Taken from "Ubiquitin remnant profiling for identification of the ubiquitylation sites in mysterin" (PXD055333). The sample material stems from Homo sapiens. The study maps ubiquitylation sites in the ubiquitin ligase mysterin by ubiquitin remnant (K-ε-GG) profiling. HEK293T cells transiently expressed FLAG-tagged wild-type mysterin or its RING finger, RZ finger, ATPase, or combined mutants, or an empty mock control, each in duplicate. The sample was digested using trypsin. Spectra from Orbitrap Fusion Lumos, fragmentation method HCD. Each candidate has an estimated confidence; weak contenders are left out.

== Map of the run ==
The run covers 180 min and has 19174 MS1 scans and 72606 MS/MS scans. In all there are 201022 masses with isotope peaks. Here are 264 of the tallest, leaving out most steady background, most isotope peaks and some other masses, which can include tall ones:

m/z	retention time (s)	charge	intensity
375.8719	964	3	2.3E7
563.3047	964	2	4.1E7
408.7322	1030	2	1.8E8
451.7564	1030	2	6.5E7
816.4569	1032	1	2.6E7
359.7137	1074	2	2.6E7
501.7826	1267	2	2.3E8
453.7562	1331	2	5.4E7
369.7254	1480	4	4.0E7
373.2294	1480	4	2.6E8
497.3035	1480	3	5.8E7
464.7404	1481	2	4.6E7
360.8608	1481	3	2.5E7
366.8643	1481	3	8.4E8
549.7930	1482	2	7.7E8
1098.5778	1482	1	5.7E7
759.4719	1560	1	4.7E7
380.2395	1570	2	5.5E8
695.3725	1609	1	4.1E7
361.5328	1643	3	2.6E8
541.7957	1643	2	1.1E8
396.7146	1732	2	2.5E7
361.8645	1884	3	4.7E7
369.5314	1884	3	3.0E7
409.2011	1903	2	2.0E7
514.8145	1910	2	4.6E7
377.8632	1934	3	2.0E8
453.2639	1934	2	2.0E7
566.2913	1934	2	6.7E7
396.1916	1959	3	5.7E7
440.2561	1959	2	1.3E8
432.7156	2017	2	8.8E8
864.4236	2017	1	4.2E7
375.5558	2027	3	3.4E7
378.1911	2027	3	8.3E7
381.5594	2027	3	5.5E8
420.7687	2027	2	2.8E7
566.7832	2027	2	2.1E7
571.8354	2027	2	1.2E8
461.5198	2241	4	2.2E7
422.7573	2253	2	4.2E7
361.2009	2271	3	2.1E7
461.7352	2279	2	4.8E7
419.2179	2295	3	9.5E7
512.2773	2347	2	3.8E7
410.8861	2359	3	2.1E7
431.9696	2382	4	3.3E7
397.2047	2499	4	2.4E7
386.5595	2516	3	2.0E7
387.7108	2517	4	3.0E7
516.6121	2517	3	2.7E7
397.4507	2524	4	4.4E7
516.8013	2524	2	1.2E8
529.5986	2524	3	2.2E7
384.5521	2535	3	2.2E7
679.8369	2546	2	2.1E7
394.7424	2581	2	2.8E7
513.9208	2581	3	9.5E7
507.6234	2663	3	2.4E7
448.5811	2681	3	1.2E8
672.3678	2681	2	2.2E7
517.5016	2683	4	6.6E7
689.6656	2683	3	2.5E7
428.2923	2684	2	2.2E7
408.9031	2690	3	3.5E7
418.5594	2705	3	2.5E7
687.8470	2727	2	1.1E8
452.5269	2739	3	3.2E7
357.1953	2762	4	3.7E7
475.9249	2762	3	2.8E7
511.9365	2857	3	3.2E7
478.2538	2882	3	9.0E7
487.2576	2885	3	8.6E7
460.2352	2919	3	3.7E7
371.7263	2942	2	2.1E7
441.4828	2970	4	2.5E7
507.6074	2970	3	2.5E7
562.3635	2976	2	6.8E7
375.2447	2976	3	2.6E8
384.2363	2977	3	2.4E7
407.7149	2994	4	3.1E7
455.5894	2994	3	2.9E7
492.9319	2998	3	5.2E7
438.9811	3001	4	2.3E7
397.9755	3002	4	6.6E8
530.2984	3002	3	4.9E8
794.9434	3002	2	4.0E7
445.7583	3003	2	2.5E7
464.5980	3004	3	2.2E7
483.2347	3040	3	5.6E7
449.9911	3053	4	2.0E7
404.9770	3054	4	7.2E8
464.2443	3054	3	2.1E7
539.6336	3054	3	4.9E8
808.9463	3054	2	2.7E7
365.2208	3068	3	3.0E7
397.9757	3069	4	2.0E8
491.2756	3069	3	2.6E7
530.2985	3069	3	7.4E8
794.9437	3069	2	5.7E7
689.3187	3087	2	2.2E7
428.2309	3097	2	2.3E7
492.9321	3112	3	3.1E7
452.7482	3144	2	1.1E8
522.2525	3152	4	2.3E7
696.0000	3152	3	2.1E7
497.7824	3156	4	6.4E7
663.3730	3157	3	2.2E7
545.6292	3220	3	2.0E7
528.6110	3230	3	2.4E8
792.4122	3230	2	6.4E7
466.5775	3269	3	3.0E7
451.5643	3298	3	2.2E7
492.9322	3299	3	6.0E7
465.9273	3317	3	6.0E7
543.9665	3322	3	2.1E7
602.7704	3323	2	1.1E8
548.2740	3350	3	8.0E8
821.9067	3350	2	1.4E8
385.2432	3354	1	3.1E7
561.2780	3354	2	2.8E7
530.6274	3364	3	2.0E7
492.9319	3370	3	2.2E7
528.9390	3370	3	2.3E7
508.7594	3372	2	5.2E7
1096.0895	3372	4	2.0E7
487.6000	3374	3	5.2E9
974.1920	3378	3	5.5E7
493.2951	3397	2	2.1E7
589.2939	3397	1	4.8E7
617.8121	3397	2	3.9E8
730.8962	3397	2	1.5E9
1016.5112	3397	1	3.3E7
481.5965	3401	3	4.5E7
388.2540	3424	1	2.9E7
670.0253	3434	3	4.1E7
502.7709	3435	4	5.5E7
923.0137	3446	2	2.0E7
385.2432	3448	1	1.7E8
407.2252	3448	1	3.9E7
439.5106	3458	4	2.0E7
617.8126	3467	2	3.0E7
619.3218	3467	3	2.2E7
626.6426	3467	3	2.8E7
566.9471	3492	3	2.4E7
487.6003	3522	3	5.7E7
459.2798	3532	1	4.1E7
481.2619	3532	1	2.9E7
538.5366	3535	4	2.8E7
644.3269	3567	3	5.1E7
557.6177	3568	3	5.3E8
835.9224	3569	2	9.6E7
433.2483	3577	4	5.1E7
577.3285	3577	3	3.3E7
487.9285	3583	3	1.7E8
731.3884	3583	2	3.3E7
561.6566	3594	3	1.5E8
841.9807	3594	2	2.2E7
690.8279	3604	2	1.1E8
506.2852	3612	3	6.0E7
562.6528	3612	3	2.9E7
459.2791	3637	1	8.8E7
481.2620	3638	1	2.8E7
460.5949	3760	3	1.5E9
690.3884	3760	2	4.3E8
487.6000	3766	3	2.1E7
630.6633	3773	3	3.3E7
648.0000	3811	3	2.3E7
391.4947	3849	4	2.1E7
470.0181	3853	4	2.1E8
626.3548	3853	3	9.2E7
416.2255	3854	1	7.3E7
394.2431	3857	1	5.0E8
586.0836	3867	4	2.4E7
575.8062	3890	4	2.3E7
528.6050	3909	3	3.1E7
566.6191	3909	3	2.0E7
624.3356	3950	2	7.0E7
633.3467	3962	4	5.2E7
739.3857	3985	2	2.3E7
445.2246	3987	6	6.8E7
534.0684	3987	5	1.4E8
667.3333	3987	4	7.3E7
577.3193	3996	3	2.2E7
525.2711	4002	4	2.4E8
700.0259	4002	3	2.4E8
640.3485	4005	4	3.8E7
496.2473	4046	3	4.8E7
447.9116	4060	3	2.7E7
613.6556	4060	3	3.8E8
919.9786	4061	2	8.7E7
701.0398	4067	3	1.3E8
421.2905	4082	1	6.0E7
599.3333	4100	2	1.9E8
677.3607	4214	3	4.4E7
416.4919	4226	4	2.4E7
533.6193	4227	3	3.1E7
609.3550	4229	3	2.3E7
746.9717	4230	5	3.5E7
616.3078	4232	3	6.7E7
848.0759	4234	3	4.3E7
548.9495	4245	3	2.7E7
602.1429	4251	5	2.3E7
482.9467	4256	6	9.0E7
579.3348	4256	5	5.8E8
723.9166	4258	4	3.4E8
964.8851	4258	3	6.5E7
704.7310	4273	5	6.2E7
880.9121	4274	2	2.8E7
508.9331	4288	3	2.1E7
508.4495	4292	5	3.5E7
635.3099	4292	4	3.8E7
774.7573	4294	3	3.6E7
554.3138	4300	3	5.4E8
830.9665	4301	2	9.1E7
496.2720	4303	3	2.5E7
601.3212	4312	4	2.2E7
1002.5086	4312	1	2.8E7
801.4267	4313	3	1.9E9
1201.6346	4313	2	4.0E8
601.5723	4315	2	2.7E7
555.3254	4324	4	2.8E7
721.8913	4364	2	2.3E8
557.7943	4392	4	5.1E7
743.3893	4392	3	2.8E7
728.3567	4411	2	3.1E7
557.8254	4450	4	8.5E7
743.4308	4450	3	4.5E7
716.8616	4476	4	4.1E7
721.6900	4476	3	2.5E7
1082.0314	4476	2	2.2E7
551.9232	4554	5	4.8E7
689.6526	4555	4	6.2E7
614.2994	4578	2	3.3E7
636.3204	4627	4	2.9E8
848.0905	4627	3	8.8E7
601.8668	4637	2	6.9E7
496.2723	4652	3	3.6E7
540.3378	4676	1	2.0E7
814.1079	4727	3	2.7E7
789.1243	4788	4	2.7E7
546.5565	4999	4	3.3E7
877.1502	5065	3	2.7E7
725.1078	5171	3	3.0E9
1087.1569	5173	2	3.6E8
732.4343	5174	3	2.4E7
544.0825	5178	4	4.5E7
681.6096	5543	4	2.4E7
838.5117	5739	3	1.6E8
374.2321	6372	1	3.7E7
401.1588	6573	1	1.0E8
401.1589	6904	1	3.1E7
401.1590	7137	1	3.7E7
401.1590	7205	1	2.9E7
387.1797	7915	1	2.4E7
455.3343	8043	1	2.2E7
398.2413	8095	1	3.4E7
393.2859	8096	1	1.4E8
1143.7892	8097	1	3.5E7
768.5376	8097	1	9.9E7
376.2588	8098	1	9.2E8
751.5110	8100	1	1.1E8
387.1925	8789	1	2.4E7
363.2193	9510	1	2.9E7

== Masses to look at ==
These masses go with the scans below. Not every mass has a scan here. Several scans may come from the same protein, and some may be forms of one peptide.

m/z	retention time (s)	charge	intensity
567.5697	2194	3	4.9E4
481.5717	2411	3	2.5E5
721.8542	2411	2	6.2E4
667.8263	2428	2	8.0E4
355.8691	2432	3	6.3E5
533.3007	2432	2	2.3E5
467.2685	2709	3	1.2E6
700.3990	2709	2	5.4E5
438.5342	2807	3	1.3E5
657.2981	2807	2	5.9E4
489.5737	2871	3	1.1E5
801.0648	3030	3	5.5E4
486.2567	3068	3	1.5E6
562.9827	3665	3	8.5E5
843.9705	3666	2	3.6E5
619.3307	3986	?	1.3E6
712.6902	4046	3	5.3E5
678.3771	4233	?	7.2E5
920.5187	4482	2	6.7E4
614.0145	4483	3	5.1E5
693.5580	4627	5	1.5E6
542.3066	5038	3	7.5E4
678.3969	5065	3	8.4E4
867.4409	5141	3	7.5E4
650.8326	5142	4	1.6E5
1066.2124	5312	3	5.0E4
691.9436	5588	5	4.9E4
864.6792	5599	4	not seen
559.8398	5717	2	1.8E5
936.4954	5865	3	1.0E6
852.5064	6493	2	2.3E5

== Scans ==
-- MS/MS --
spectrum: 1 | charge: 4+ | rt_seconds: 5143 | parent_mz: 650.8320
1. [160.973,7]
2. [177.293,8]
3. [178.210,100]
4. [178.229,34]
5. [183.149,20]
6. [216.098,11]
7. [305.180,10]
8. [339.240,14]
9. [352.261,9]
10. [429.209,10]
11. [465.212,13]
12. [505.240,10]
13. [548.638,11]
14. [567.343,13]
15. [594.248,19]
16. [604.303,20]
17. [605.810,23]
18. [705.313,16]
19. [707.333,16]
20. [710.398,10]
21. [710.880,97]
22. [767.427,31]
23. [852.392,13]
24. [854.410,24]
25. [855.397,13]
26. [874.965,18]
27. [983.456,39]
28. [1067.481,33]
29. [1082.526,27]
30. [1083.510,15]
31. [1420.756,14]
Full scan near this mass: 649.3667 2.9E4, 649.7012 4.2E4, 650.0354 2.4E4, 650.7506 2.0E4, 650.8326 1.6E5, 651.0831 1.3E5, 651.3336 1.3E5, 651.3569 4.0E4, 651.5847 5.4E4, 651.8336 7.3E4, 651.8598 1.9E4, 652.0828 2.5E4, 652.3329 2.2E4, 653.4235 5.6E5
Best match: GK(gg)EFEFSQLPLKVEFLEC(cam)SAK
Certainty: 99%
Source protein: Signal recognition particle receptor subunit beta (SRPRB, Q9Y5M8)
Assigned peaks: internal-SQ (216.098), y3 (305.180), internal-PLK (339.240), b3 (429.209), y4 (465.212), y5 (594.248), y10++ (605.810), b5 (705.313), y6 (707.333), y12++ (710.880), y13++ (767.427), b6 (852.392), y7 (854.410), y15++ (874.965), y8 (983.456), b8 (1067.481), y9 (1082.526), y12 (1420.756)

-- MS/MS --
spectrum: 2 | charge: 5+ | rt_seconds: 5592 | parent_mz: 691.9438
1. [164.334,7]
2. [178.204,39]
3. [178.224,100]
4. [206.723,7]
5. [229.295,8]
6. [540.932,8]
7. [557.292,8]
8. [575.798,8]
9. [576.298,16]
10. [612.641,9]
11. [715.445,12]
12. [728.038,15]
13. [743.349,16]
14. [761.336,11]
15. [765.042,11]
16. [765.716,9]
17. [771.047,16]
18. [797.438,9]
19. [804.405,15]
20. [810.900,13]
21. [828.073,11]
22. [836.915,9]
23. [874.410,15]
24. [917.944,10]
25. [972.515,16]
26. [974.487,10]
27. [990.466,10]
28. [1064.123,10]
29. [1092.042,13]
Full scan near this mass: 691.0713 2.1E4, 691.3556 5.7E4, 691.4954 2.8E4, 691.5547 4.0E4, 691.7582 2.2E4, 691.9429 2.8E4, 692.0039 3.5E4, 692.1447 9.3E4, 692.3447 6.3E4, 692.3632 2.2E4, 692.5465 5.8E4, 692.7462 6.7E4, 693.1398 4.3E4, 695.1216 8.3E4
Best match: NK(gg)MN(deam)GTLTAVESFLTIHSGPEGLSIHDGTWK
Certainty: 60%
Lower-ranked matches: N(deam)K(gg)MNGTLTAVESFLTIHSGPEGLSIHDGTWK - 15%
Source protein: Saccharopine dehydrogenase-like oxidoreductase (SCCPDH, Q8NBX0), if the peptide is right
Assigned peaks (top candidate): y15+++ (540.932), y10++ (557.292), y20+++ (728.038), y6 (743.349), b6 (761.336), y21+++ (771.047), y15++ (810.900), b7 (874.410), y17++ (917.944), y18++ (974.487)

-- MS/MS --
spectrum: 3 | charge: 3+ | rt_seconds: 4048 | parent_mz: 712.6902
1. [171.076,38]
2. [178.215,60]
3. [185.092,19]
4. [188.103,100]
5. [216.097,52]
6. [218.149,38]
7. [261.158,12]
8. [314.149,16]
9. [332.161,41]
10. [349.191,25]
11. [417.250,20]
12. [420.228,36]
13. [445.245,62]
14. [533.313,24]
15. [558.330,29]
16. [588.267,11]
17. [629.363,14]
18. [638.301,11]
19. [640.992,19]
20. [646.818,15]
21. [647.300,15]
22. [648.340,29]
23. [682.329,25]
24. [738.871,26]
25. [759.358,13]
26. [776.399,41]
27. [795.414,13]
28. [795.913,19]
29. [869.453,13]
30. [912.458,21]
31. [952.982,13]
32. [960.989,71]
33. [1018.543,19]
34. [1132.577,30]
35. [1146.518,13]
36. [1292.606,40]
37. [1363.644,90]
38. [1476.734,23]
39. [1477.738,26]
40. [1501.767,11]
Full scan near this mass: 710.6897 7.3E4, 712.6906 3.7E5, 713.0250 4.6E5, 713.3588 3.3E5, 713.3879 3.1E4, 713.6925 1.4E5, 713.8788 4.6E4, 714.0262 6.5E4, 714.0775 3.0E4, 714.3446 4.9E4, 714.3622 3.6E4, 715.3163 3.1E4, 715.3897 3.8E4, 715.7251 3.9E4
Best match: NTPSFLIAC(cam)NK(gg)QDIAMAK
Certainty: 99%
Source protein: Signal recognition particle receptor subunit beta (SRPRB, Q9Y5M8)
Assigned peaks: internal-PS (185.092), a2 (188.103), b2 (216.097), y2 (218.149), internal-FL (261.158), y3-NH3 (332.161), y3 (349.191), y4 (420.228), internal-PSFL (445.245), y5 (533.313), internal-PSFLI (558.330), internal-PSFLIA (629.363), y10-NH3++ (638.301), y16+++ (640.992), y10++ (646.818), y6 (648.340), y11++ (682.329), y12++ (738.871), y7 (776.399), y13++ (795.414), y13++ isotope (795.913), y15++ (912.458), y16++ (960.989), y8 (1018.543), y9 (1132.577), y10 (1292.606), y11 (1363.644), y12 (1476.734), y12 isotope (1477.738)

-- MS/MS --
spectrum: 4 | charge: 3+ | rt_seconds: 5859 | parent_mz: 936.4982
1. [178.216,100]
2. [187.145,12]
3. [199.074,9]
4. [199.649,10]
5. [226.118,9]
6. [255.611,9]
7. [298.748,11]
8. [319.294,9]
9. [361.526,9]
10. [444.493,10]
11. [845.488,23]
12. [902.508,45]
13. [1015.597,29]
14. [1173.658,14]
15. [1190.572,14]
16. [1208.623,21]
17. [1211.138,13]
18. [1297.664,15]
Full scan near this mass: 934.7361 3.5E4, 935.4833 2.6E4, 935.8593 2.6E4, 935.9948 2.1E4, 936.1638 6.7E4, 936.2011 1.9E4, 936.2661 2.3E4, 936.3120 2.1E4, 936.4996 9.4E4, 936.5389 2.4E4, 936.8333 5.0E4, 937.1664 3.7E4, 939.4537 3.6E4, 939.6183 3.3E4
Best match: TLPQMFTK(gg)TLETQSALGPALQAAFK picked at isotope +1
Certainty: 60%
Source protein: Protein transport protein Sec24A (SEC24A, O95486), if the peptide is right
Assigned peaks: a2 (187.145), internal-GPA (226.118), y8 (845.488), y9 (902.508), y10 (1015.597), y12 (1173.658)

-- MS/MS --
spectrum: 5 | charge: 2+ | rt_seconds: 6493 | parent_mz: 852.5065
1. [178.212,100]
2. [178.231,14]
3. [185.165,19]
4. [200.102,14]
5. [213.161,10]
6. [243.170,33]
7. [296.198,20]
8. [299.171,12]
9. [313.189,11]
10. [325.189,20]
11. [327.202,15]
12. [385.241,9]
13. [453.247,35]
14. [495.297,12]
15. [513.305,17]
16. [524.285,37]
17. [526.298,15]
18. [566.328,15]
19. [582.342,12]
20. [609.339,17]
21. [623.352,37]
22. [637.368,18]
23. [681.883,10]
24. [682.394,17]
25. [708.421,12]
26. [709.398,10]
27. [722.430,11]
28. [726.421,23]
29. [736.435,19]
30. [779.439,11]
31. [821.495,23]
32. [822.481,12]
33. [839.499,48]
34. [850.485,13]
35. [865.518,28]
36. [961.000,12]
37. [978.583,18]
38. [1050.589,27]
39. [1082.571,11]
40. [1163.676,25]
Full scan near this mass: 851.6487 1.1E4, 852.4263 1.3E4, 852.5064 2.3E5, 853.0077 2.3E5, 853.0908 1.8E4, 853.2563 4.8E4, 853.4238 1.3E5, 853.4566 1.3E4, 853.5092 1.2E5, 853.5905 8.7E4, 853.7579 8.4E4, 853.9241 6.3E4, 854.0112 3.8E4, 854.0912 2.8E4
Best match: QLK(gg)LEIYADLKKK
Certainty: 50%
Lower-ranked matches: ARLPAGIRFIISFSR - 20%
The fragments do not clearly separate these candidates.
Source protein: Protein strawberry notch homolog 1 (SBNO1, A3KN83), if the peptide is right
Assigned peaks (top candidate): b5-NH3 (709.398), b5 (726.421), b12++ (779.439), b6-H2O (821.495), b6-NH3 (822.481), b6 (839.499), y7 (865.518), y8 (978.583)

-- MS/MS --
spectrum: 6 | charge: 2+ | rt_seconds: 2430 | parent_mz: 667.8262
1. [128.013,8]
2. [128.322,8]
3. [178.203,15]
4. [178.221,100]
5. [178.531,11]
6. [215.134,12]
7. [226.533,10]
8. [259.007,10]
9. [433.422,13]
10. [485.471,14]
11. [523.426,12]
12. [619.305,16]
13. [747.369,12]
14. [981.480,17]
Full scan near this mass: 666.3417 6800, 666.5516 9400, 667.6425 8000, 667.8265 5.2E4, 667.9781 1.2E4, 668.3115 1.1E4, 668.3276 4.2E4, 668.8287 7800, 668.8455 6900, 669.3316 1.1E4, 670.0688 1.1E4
Best match: (pyro)-QK(gg)SFQTGTNAR
Certainty: 90%
Source protein: Protein transport protein Sec24A (SEC24A, O95486)
Assigned peaks: y6 (619.305), y7 (747.369), y9 (981.480)

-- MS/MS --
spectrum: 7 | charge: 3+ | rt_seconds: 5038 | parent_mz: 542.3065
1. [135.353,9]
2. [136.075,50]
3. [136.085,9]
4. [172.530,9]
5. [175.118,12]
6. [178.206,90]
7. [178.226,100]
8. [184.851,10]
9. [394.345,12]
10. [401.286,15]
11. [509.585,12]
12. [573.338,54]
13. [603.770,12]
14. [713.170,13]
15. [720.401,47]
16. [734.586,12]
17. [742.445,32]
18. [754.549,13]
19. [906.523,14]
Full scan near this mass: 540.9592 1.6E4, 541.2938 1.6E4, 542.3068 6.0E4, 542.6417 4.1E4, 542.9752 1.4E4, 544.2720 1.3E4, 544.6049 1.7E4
Best match: LK(gg)TITAYFGDLIR
Certainty: 90%
Source protein: Trimethylguanosine synthase (TGS1, Q96RS0)
Assigned peaks: Imm-Y (136.075), y1 (175.118), y3 (401.286), y5 (573.338), y6 (720.401), b6 (742.445)

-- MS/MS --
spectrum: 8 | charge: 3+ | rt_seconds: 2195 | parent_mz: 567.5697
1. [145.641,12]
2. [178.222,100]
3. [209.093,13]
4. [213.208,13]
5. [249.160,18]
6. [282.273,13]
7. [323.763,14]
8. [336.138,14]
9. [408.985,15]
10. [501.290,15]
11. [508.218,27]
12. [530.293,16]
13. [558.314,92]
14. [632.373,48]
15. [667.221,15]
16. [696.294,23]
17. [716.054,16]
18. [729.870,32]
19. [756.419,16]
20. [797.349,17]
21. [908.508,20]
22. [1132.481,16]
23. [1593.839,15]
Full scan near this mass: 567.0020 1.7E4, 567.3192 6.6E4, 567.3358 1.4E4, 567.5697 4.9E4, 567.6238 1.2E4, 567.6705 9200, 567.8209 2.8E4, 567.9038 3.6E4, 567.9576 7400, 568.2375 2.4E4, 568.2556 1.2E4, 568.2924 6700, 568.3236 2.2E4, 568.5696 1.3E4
Best match: C(cam)HGC(cam)FK(gg)TTSDMSR
Certainty: 90%
Source protein: RNA-binding protein NOB1 (NOB1, Q9ULX3)
Assigned peaks: y4 (508.218), y6 (696.294), y7 (797.349)

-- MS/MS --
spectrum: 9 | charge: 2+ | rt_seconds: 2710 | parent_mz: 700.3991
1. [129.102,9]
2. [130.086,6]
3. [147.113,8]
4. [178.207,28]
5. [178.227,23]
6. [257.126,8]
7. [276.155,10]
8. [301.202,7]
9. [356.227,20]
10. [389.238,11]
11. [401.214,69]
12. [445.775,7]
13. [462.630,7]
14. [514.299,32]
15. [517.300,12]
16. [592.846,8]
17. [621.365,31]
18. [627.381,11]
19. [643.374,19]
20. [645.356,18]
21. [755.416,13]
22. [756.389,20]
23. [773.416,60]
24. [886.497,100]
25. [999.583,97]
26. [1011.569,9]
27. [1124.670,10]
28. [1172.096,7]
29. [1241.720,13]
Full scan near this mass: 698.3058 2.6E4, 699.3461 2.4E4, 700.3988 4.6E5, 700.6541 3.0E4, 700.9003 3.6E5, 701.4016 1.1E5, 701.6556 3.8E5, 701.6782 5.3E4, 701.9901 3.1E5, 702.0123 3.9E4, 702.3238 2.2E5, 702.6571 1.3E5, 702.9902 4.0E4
Best match: SAK(gg)LIQQQLEK
Certainty: 99%
Source protein: Signal recognition particle receptor subunit beta (SRPRB, Q9Y5M8)
Assigned peaks: y1-H2O (129.102), y1-NH3 (130.086), y1 (147.113), internal-QQ (257.126), y2 (276.155), internal-K(gg)L (356.227), y3 (389.238), b3 (401.214), b4 (514.299), y4 (517.300), y9++ (621.365), b5 (627.381), y5 (645.356), y6-NH3 (756.389), y6 (773.416), y7 (886.497), y8 (999.583), y9 (1241.720)

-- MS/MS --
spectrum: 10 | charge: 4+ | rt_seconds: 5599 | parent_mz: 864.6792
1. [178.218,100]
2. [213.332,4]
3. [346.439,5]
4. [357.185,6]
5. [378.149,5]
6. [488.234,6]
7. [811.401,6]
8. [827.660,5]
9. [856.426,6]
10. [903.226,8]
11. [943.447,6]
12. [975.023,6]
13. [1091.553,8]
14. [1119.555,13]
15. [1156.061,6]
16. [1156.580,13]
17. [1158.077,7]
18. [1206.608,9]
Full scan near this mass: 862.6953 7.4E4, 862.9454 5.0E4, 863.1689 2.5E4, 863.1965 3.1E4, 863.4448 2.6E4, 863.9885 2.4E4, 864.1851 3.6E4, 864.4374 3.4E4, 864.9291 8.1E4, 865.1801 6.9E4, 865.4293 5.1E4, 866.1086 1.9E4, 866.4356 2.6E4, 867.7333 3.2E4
Best match: NK(gg)MN(deam)GTLTAVESFLTIHSGPEGLSIHDGTWK
Certainty: 55%
Source protein: Saccharopine dehydrogenase-like oxidoreductase (SCCPDH, Q8NBX0), if the peptide is right
Assigned peaks: b2 (357.185), b3 (488.234), b14++ (811.401), y7 (856.426), y8 (943.447), y20++ (1091.553), y21++ (1156.061)

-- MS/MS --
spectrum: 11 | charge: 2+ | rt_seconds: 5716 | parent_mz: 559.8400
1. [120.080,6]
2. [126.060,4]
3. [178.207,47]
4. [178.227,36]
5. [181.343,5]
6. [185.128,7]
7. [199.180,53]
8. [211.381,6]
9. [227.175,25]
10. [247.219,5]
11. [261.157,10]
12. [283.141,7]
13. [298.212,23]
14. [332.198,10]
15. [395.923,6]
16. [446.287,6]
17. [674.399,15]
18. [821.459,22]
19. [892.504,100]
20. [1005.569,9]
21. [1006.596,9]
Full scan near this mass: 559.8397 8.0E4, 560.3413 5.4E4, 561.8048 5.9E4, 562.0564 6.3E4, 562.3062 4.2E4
Best match: IIAFISWLR
Certainty: 99%
Source protein: Protein transport protein Sec24A (SEC24A, O95486)
Assigned peaks: Imm-F (120.080), internal-IA (185.128), a2 (199.180), b2 (227.175), internal-FI (261.157), b3 (298.212), internal-IAF (332.198), y5 (674.399), y6 (821.459), y7 (892.504)

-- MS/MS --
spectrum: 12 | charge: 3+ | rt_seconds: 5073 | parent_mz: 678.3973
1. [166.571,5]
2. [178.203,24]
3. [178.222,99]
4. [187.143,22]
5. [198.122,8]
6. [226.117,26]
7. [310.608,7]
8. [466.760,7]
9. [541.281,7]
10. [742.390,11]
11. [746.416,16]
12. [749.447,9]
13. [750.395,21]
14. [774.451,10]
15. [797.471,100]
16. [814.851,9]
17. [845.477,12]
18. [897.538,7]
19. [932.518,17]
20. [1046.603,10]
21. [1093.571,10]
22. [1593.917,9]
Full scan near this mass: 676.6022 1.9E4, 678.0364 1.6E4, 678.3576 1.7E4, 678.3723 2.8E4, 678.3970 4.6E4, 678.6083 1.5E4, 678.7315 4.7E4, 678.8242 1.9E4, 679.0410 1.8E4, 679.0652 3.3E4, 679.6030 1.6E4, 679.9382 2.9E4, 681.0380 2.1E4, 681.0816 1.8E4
Best match: TIPQPPILQLSVEK(gg)LSR
Certainty: 90%
Source protein: Protein transport protein Sec24A (SEC24A, O95486)
Assigned peaks: a2 (187.143), internal-PQ-CO (198.122), internal-PQ (226.117), y7++ (466.760), y5 (746.416), y13++ (797.471), y6 (845.477), y7 (932.518), y13 (1593.917)

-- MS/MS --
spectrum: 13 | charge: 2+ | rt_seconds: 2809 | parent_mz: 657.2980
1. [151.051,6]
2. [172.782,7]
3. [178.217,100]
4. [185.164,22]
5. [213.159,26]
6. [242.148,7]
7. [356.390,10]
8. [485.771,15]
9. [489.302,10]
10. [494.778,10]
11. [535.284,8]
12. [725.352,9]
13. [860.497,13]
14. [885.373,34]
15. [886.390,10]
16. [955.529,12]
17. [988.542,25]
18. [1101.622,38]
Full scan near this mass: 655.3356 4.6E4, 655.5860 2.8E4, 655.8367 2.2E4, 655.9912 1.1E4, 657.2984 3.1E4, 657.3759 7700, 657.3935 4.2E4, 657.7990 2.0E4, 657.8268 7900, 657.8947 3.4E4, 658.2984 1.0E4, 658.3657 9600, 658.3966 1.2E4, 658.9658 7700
Best match: WK(gg)C(cam)NLC(cam)YR
Certainty: 90%
Source protein: Protein transport protein Sec24A (SEC24A, O95486) (or a close relative)
Assigned peaks: y5 (725.352), y6 (885.373)

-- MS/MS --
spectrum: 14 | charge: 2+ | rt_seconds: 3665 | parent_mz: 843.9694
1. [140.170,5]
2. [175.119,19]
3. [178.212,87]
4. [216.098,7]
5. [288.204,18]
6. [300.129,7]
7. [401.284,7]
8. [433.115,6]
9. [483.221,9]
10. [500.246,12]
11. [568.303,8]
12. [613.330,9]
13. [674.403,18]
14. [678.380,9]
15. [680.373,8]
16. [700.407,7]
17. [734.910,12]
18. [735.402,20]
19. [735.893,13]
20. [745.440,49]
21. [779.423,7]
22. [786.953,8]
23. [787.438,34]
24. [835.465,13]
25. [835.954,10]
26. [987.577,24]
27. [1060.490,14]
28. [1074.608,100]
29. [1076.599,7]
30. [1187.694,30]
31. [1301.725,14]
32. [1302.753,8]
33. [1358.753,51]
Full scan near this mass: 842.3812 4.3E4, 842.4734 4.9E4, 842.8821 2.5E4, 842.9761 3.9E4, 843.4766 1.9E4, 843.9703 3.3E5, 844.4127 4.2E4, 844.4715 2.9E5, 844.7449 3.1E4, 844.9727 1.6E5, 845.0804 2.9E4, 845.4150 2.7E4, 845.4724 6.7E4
Best match: ISQGNISK(gg)AC(cam)LILR
Certainty: 99%
Source protein: Signal recognition particle subunit SRP72 (SRP72, O76094)
Assigned peaks: y1 (175.119), internal-SQ (216.098), y2 (288.204), internal-QGN (300.129), y3 (401.284), b5-NH3 (483.221), b5 (500.246), b6 (613.330), y5 (674.403), y12-H2O++ (734.910), y12-NH3++ (735.402), y6 (745.440), parent-NH3++ (835.465), y7 (987.577), y8 (1074.608), y9 (1187.694), y10 (1301.725), y11 (1358.753)

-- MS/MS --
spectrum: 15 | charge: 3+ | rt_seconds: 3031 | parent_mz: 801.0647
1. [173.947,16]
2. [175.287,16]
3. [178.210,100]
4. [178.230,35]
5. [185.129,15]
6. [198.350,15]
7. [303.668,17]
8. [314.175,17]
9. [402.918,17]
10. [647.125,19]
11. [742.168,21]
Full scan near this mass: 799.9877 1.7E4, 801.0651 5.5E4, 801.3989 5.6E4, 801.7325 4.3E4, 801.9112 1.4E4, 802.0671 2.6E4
Best match: LAEVLVGEQQQC(cam)QDAK(gg)SQQK
Certainty: 55%
Source protein: HAUS augmin-like complex subunit 4 (HAUS4, Q9H6D7), if the peptide is right
Assigned peaks: b2 (185.129), b3 (314.175)

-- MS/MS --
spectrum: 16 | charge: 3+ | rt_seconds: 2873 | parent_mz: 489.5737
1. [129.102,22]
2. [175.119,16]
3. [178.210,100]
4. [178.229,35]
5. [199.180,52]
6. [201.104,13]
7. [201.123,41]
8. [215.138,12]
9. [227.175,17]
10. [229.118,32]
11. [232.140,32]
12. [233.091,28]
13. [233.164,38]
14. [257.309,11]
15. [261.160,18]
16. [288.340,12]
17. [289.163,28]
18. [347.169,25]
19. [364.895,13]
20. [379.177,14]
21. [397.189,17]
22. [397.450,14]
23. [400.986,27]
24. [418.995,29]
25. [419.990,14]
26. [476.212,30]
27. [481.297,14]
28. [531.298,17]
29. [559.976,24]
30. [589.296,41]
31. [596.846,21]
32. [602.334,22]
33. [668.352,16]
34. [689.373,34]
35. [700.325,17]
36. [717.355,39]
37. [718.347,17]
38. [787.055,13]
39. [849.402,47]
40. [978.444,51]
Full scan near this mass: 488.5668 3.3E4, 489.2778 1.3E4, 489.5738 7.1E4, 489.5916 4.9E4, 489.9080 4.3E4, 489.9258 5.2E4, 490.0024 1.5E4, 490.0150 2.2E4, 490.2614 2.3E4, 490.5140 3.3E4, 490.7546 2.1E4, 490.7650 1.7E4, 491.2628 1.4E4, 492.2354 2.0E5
Best match: VEFLEC(cam)SAK(gg)GGR
Certainty: 99%
Source protein: Signal recognition particle receptor subunit beta (SRPRB, Q9Y5M8)
Assigned peaks: y1 (175.119), a2 (201.123), b2 (229.118), y2 (232.140), y3 (289.163), y4 (531.298), y5 (602.334), y6 (689.373), y7 (849.402), y8 (978.444)

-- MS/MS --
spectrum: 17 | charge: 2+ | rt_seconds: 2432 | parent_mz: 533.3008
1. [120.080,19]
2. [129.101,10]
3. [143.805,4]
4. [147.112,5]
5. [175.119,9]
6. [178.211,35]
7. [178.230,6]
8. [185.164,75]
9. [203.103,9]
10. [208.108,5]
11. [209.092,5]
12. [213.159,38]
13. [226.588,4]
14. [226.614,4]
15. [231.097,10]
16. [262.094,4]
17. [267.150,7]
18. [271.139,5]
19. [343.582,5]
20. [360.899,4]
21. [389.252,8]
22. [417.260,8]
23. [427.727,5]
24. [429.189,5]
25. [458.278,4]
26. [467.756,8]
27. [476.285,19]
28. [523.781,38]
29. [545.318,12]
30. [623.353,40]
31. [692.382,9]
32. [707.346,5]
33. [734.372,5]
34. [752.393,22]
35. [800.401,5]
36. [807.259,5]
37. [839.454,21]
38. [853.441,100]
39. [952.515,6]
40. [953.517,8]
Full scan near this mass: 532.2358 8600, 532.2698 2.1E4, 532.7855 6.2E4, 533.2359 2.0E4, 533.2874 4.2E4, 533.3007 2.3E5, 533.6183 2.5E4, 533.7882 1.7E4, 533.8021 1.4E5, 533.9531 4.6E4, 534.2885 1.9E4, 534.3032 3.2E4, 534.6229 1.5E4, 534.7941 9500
Best match: LVTEFSK(gg)K
Certainty: 98%
Source protein: RNA-binding protein NOB1 (NOB1, Q9ULX3)
Assigned peaks: Imm-F (120.080), y1-H2O (129.101), y1 (147.112), a2 (185.164), internal-TE-CO (203.103), b2 (213.159), internal-TE (231.097), y2 (389.252), y3-H2O (458.278), y7-H2O++ (467.756), y3 (476.285), y4 (623.353), y5-H2O (734.372), y5 (752.393), y6 (853.441), y7 (952.515)

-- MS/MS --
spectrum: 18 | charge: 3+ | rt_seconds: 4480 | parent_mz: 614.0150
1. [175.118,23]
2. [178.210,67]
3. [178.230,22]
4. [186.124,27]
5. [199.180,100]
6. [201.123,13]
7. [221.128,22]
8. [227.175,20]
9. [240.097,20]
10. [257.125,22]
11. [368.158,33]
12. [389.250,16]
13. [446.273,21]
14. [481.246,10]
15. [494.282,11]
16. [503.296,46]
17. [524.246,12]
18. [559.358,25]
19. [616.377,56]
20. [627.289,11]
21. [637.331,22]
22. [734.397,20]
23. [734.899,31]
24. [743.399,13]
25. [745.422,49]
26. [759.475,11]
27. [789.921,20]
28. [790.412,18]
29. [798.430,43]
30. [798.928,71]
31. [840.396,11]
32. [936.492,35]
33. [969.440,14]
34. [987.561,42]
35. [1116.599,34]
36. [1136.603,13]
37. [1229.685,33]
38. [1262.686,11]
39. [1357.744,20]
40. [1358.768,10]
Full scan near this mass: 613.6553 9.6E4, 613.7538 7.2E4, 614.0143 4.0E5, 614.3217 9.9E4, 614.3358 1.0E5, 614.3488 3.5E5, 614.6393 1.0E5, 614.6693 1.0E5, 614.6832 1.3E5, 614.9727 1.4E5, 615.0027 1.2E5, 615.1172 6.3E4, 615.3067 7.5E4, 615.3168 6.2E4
Best match: LIQQQLEK(gg)ELNTLR
Certainty: 99%
Source protein: Signal recognition particle receptor subunit beta (SRPRB, Q9Y5M8)
Assigned peaks: y1 (175.118), y3-H2O++ (186.124), a2 (199.180), b2 (227.175), internal-QQ (257.125), y3 (389.250), y7++ (494.282), y4 (503.296), y5 (616.377), y11-H2O++ (734.397), y11-H2O++ isotope (734.899), y11++ (743.399), y6 (745.422), y12-H2O++ (798.430), y12-H2O++ isotope (798.928), y7 (987.561), y8 (1116.599), y9 (1229.685), y10 (1357.744)

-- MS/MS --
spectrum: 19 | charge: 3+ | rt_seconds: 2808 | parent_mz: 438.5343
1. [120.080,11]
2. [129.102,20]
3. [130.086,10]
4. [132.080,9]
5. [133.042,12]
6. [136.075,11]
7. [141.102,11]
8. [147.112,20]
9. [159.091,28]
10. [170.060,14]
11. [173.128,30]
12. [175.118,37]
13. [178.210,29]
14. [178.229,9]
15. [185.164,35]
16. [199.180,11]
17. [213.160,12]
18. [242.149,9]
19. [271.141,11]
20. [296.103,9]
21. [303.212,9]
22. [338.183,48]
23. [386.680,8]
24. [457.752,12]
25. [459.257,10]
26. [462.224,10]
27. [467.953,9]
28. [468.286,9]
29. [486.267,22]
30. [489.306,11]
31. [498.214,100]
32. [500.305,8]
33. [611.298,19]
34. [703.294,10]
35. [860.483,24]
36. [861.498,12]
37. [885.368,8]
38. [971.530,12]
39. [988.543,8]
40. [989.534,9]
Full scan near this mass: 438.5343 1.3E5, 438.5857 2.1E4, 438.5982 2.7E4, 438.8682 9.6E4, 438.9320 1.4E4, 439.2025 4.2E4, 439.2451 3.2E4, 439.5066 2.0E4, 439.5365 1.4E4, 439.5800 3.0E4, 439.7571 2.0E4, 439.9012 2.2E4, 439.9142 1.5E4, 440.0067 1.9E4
Best match: WK(gg)C(cam)NLC(cam)YR
Certainty: 99%
Source protein: Protein transport protein Sec24A (SEC24A, O95486) (or a close relative)
Assigned peaks: Imm-C(cam) (133.042), Imm-Y (136.075), Imm-W (159.091), y1 (175.118), y2 (338.183), y3 (498.214), y4 (611.298), b4 (703.294), y6 (885.368)

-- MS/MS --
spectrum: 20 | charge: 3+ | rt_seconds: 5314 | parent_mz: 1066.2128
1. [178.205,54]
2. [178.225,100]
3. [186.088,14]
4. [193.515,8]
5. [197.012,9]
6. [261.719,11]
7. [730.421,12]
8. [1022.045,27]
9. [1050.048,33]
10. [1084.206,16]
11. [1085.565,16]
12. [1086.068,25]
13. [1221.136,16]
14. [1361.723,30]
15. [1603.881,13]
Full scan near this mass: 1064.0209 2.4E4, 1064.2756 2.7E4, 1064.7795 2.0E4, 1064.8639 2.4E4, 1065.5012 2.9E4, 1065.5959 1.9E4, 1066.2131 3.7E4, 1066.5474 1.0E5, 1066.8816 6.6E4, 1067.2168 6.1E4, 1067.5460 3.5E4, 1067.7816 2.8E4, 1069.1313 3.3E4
Best match: NADIDQVASLAGPGGQVEIEQNFLNNK(gg)LK
Certainty: 50%
Lower-ranked matches: NADIDQVASLAGPGGQVEIEQNFLNNKLK(gg) - 10%
The peaks do not settle the modification site.
Source protein: Trimethylguanosine synthase (TGS1, Q96RS0), if the peptide is right
Assigned peaks (top candidate): b2 (186.088), y5 (730.421), y18++ (1050.048), y19++ (1085.565), y19++ isotope (1086.068), y22++ (1221.136), y10 (1361.723)

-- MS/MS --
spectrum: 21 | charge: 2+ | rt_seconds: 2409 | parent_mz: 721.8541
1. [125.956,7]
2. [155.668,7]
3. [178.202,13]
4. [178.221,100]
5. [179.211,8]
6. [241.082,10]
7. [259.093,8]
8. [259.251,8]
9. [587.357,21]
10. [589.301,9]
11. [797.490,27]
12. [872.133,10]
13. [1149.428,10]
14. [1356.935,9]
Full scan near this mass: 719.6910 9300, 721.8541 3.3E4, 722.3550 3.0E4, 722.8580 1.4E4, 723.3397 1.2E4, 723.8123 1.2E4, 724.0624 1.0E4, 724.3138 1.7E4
Best match: EEEEEPLPTK(gg)K
Certainty: 85%
Source protein: Anthrax toxin receptor 2 (ANTXR2, P58335)
Assigned peaks: b2-H2O (241.082), b2 (259.093), y4 (587.357), y6 (797.490)

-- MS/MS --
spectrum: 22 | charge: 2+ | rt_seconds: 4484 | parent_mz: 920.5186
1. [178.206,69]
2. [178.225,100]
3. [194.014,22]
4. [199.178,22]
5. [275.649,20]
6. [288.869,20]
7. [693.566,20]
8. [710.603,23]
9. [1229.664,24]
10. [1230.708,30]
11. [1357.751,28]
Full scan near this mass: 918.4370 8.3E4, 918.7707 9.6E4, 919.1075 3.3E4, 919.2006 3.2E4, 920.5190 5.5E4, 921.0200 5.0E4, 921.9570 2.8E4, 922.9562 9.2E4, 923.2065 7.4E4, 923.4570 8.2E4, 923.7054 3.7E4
Best match: LIQQQLEK(gg)ELNTLR
Certainty: 60%
Source protein: Signal recognition particle receptor subunit beta (SRPRB, Q9Y5M8), if the peptide is right
Assigned peaks: a2 (199.178), y9 (1229.664), y10 (1357.751)

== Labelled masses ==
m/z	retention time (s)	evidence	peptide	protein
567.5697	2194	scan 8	C(cam)HGC(cam)FK(gg)TTSDMSR	NOB1
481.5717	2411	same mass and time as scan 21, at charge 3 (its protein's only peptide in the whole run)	EEEEEPLPTK(gg)K	ANTXR2 (rests on one peptide)
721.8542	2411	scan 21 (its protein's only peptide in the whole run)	EEEEEPLPTK(gg)K	ANTXR2 (rests on one peptide)
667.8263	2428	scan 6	(pyro)-QK(gg)SFQTGTNAR	SEC24A
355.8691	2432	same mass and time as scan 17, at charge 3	LVTEFSK(gg)K	NOB1
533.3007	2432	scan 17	LVTEFSK(gg)K	NOB1
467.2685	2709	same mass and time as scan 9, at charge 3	SAK(gg)LIQQQLEK	SRPRB
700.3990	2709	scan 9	SAK(gg)LIQQQLEK	SRPRB
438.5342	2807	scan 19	WK(gg)C(cam)NLC(cam)YR	SEC24A (or a close relative)
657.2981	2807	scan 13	WK(gg)C(cam)NLC(cam)YR	SEC24A (or a close relative)
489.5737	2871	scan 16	VEFLEC(cam)SAK(gg)GGR	SRPRB
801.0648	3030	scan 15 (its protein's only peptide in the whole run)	LAEVLVGEQQQC(cam)QDAK(gg)SQQK (uncertain)	HAUS4, if the peptide is right (rests on one peptide)
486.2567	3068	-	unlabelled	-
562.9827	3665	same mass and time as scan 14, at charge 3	ISQGNISK(gg)AC(cam)LILR	SRP72
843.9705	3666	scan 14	ISQGNISK(gg)AC(cam)LILR	SRP72
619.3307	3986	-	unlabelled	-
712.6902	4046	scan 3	NTPSFLIAC(cam)NK(gg)QDIAMAK	SRPRB
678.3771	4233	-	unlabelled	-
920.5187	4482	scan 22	LIQQQLEK(gg)ELNTLR (uncertain)	SRPRB, if the peptide is right
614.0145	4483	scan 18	LIQQQLEK(gg)ELNTLR	SRPRB
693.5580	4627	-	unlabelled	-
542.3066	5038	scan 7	LK(gg)TITAYFGDLIR	TGS1
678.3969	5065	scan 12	TIPQPPILQLSVEK(gg)LSR	SEC24A
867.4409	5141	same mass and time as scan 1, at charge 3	GK(gg)EFEFSQLPLKVEFLEC(cam)SAK	SRPRB
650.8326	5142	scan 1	GK(gg)EFEFSQLPLKVEFLEC(cam)SAK	SRPRB
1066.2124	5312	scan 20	NADIDQVASLAGPGGQVEIEQNFLNNK(gg)LK (uncertain)	TGS1, if the peptide is right
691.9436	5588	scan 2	NK(gg)MN(deam)GTLTAVESFLTIHSGPEGLSIHDGTWK (uncertain)	SCCPDH, if the peptide is right
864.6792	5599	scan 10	NK(gg)MN(deam)GTLTAVESFLTIHSGPEGLSIHDGTWK (uncertain)	SCCPDH, if the peptide is right
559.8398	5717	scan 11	IIAFISWLR	SEC24A
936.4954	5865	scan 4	TLPQMFTK(gg)TLETQSALGPALQAAFK picked at isotope +1 (uncertain)	SEC24A, if the peptide is right
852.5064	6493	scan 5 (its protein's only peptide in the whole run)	QLK(gg)LEIYADLKKK (only a guess)	SBNO1, if the peptide is right (rests on one peptide)

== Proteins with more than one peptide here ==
- Scans 1, 3, 9, 16 and 18: 5 peptides of Signal recognition particle receptor subunit beta (SRPRB, Q9Y5M8). These scans cover residues 171-205 and 229-252 of its 271 residues. Scan 22 may belong here too.
- Scans 6, 11, 12, 13 and 19: 4 peptides of Protein transport protein Sec24A (SEC24A, O95486). These scans cover residues 450-457, 909-919, 964-980 and 1035-1043 of its 1093 residues. 1 of the peptides could also come from a close relative. Scan 4 may belong here too.
- Scans 8 and 17: 2 peptides of RNA-binding protein NOB1 (NOB1, Q9ULX3). These scans cover residues 65-72 and 270-282 of its 412 residues.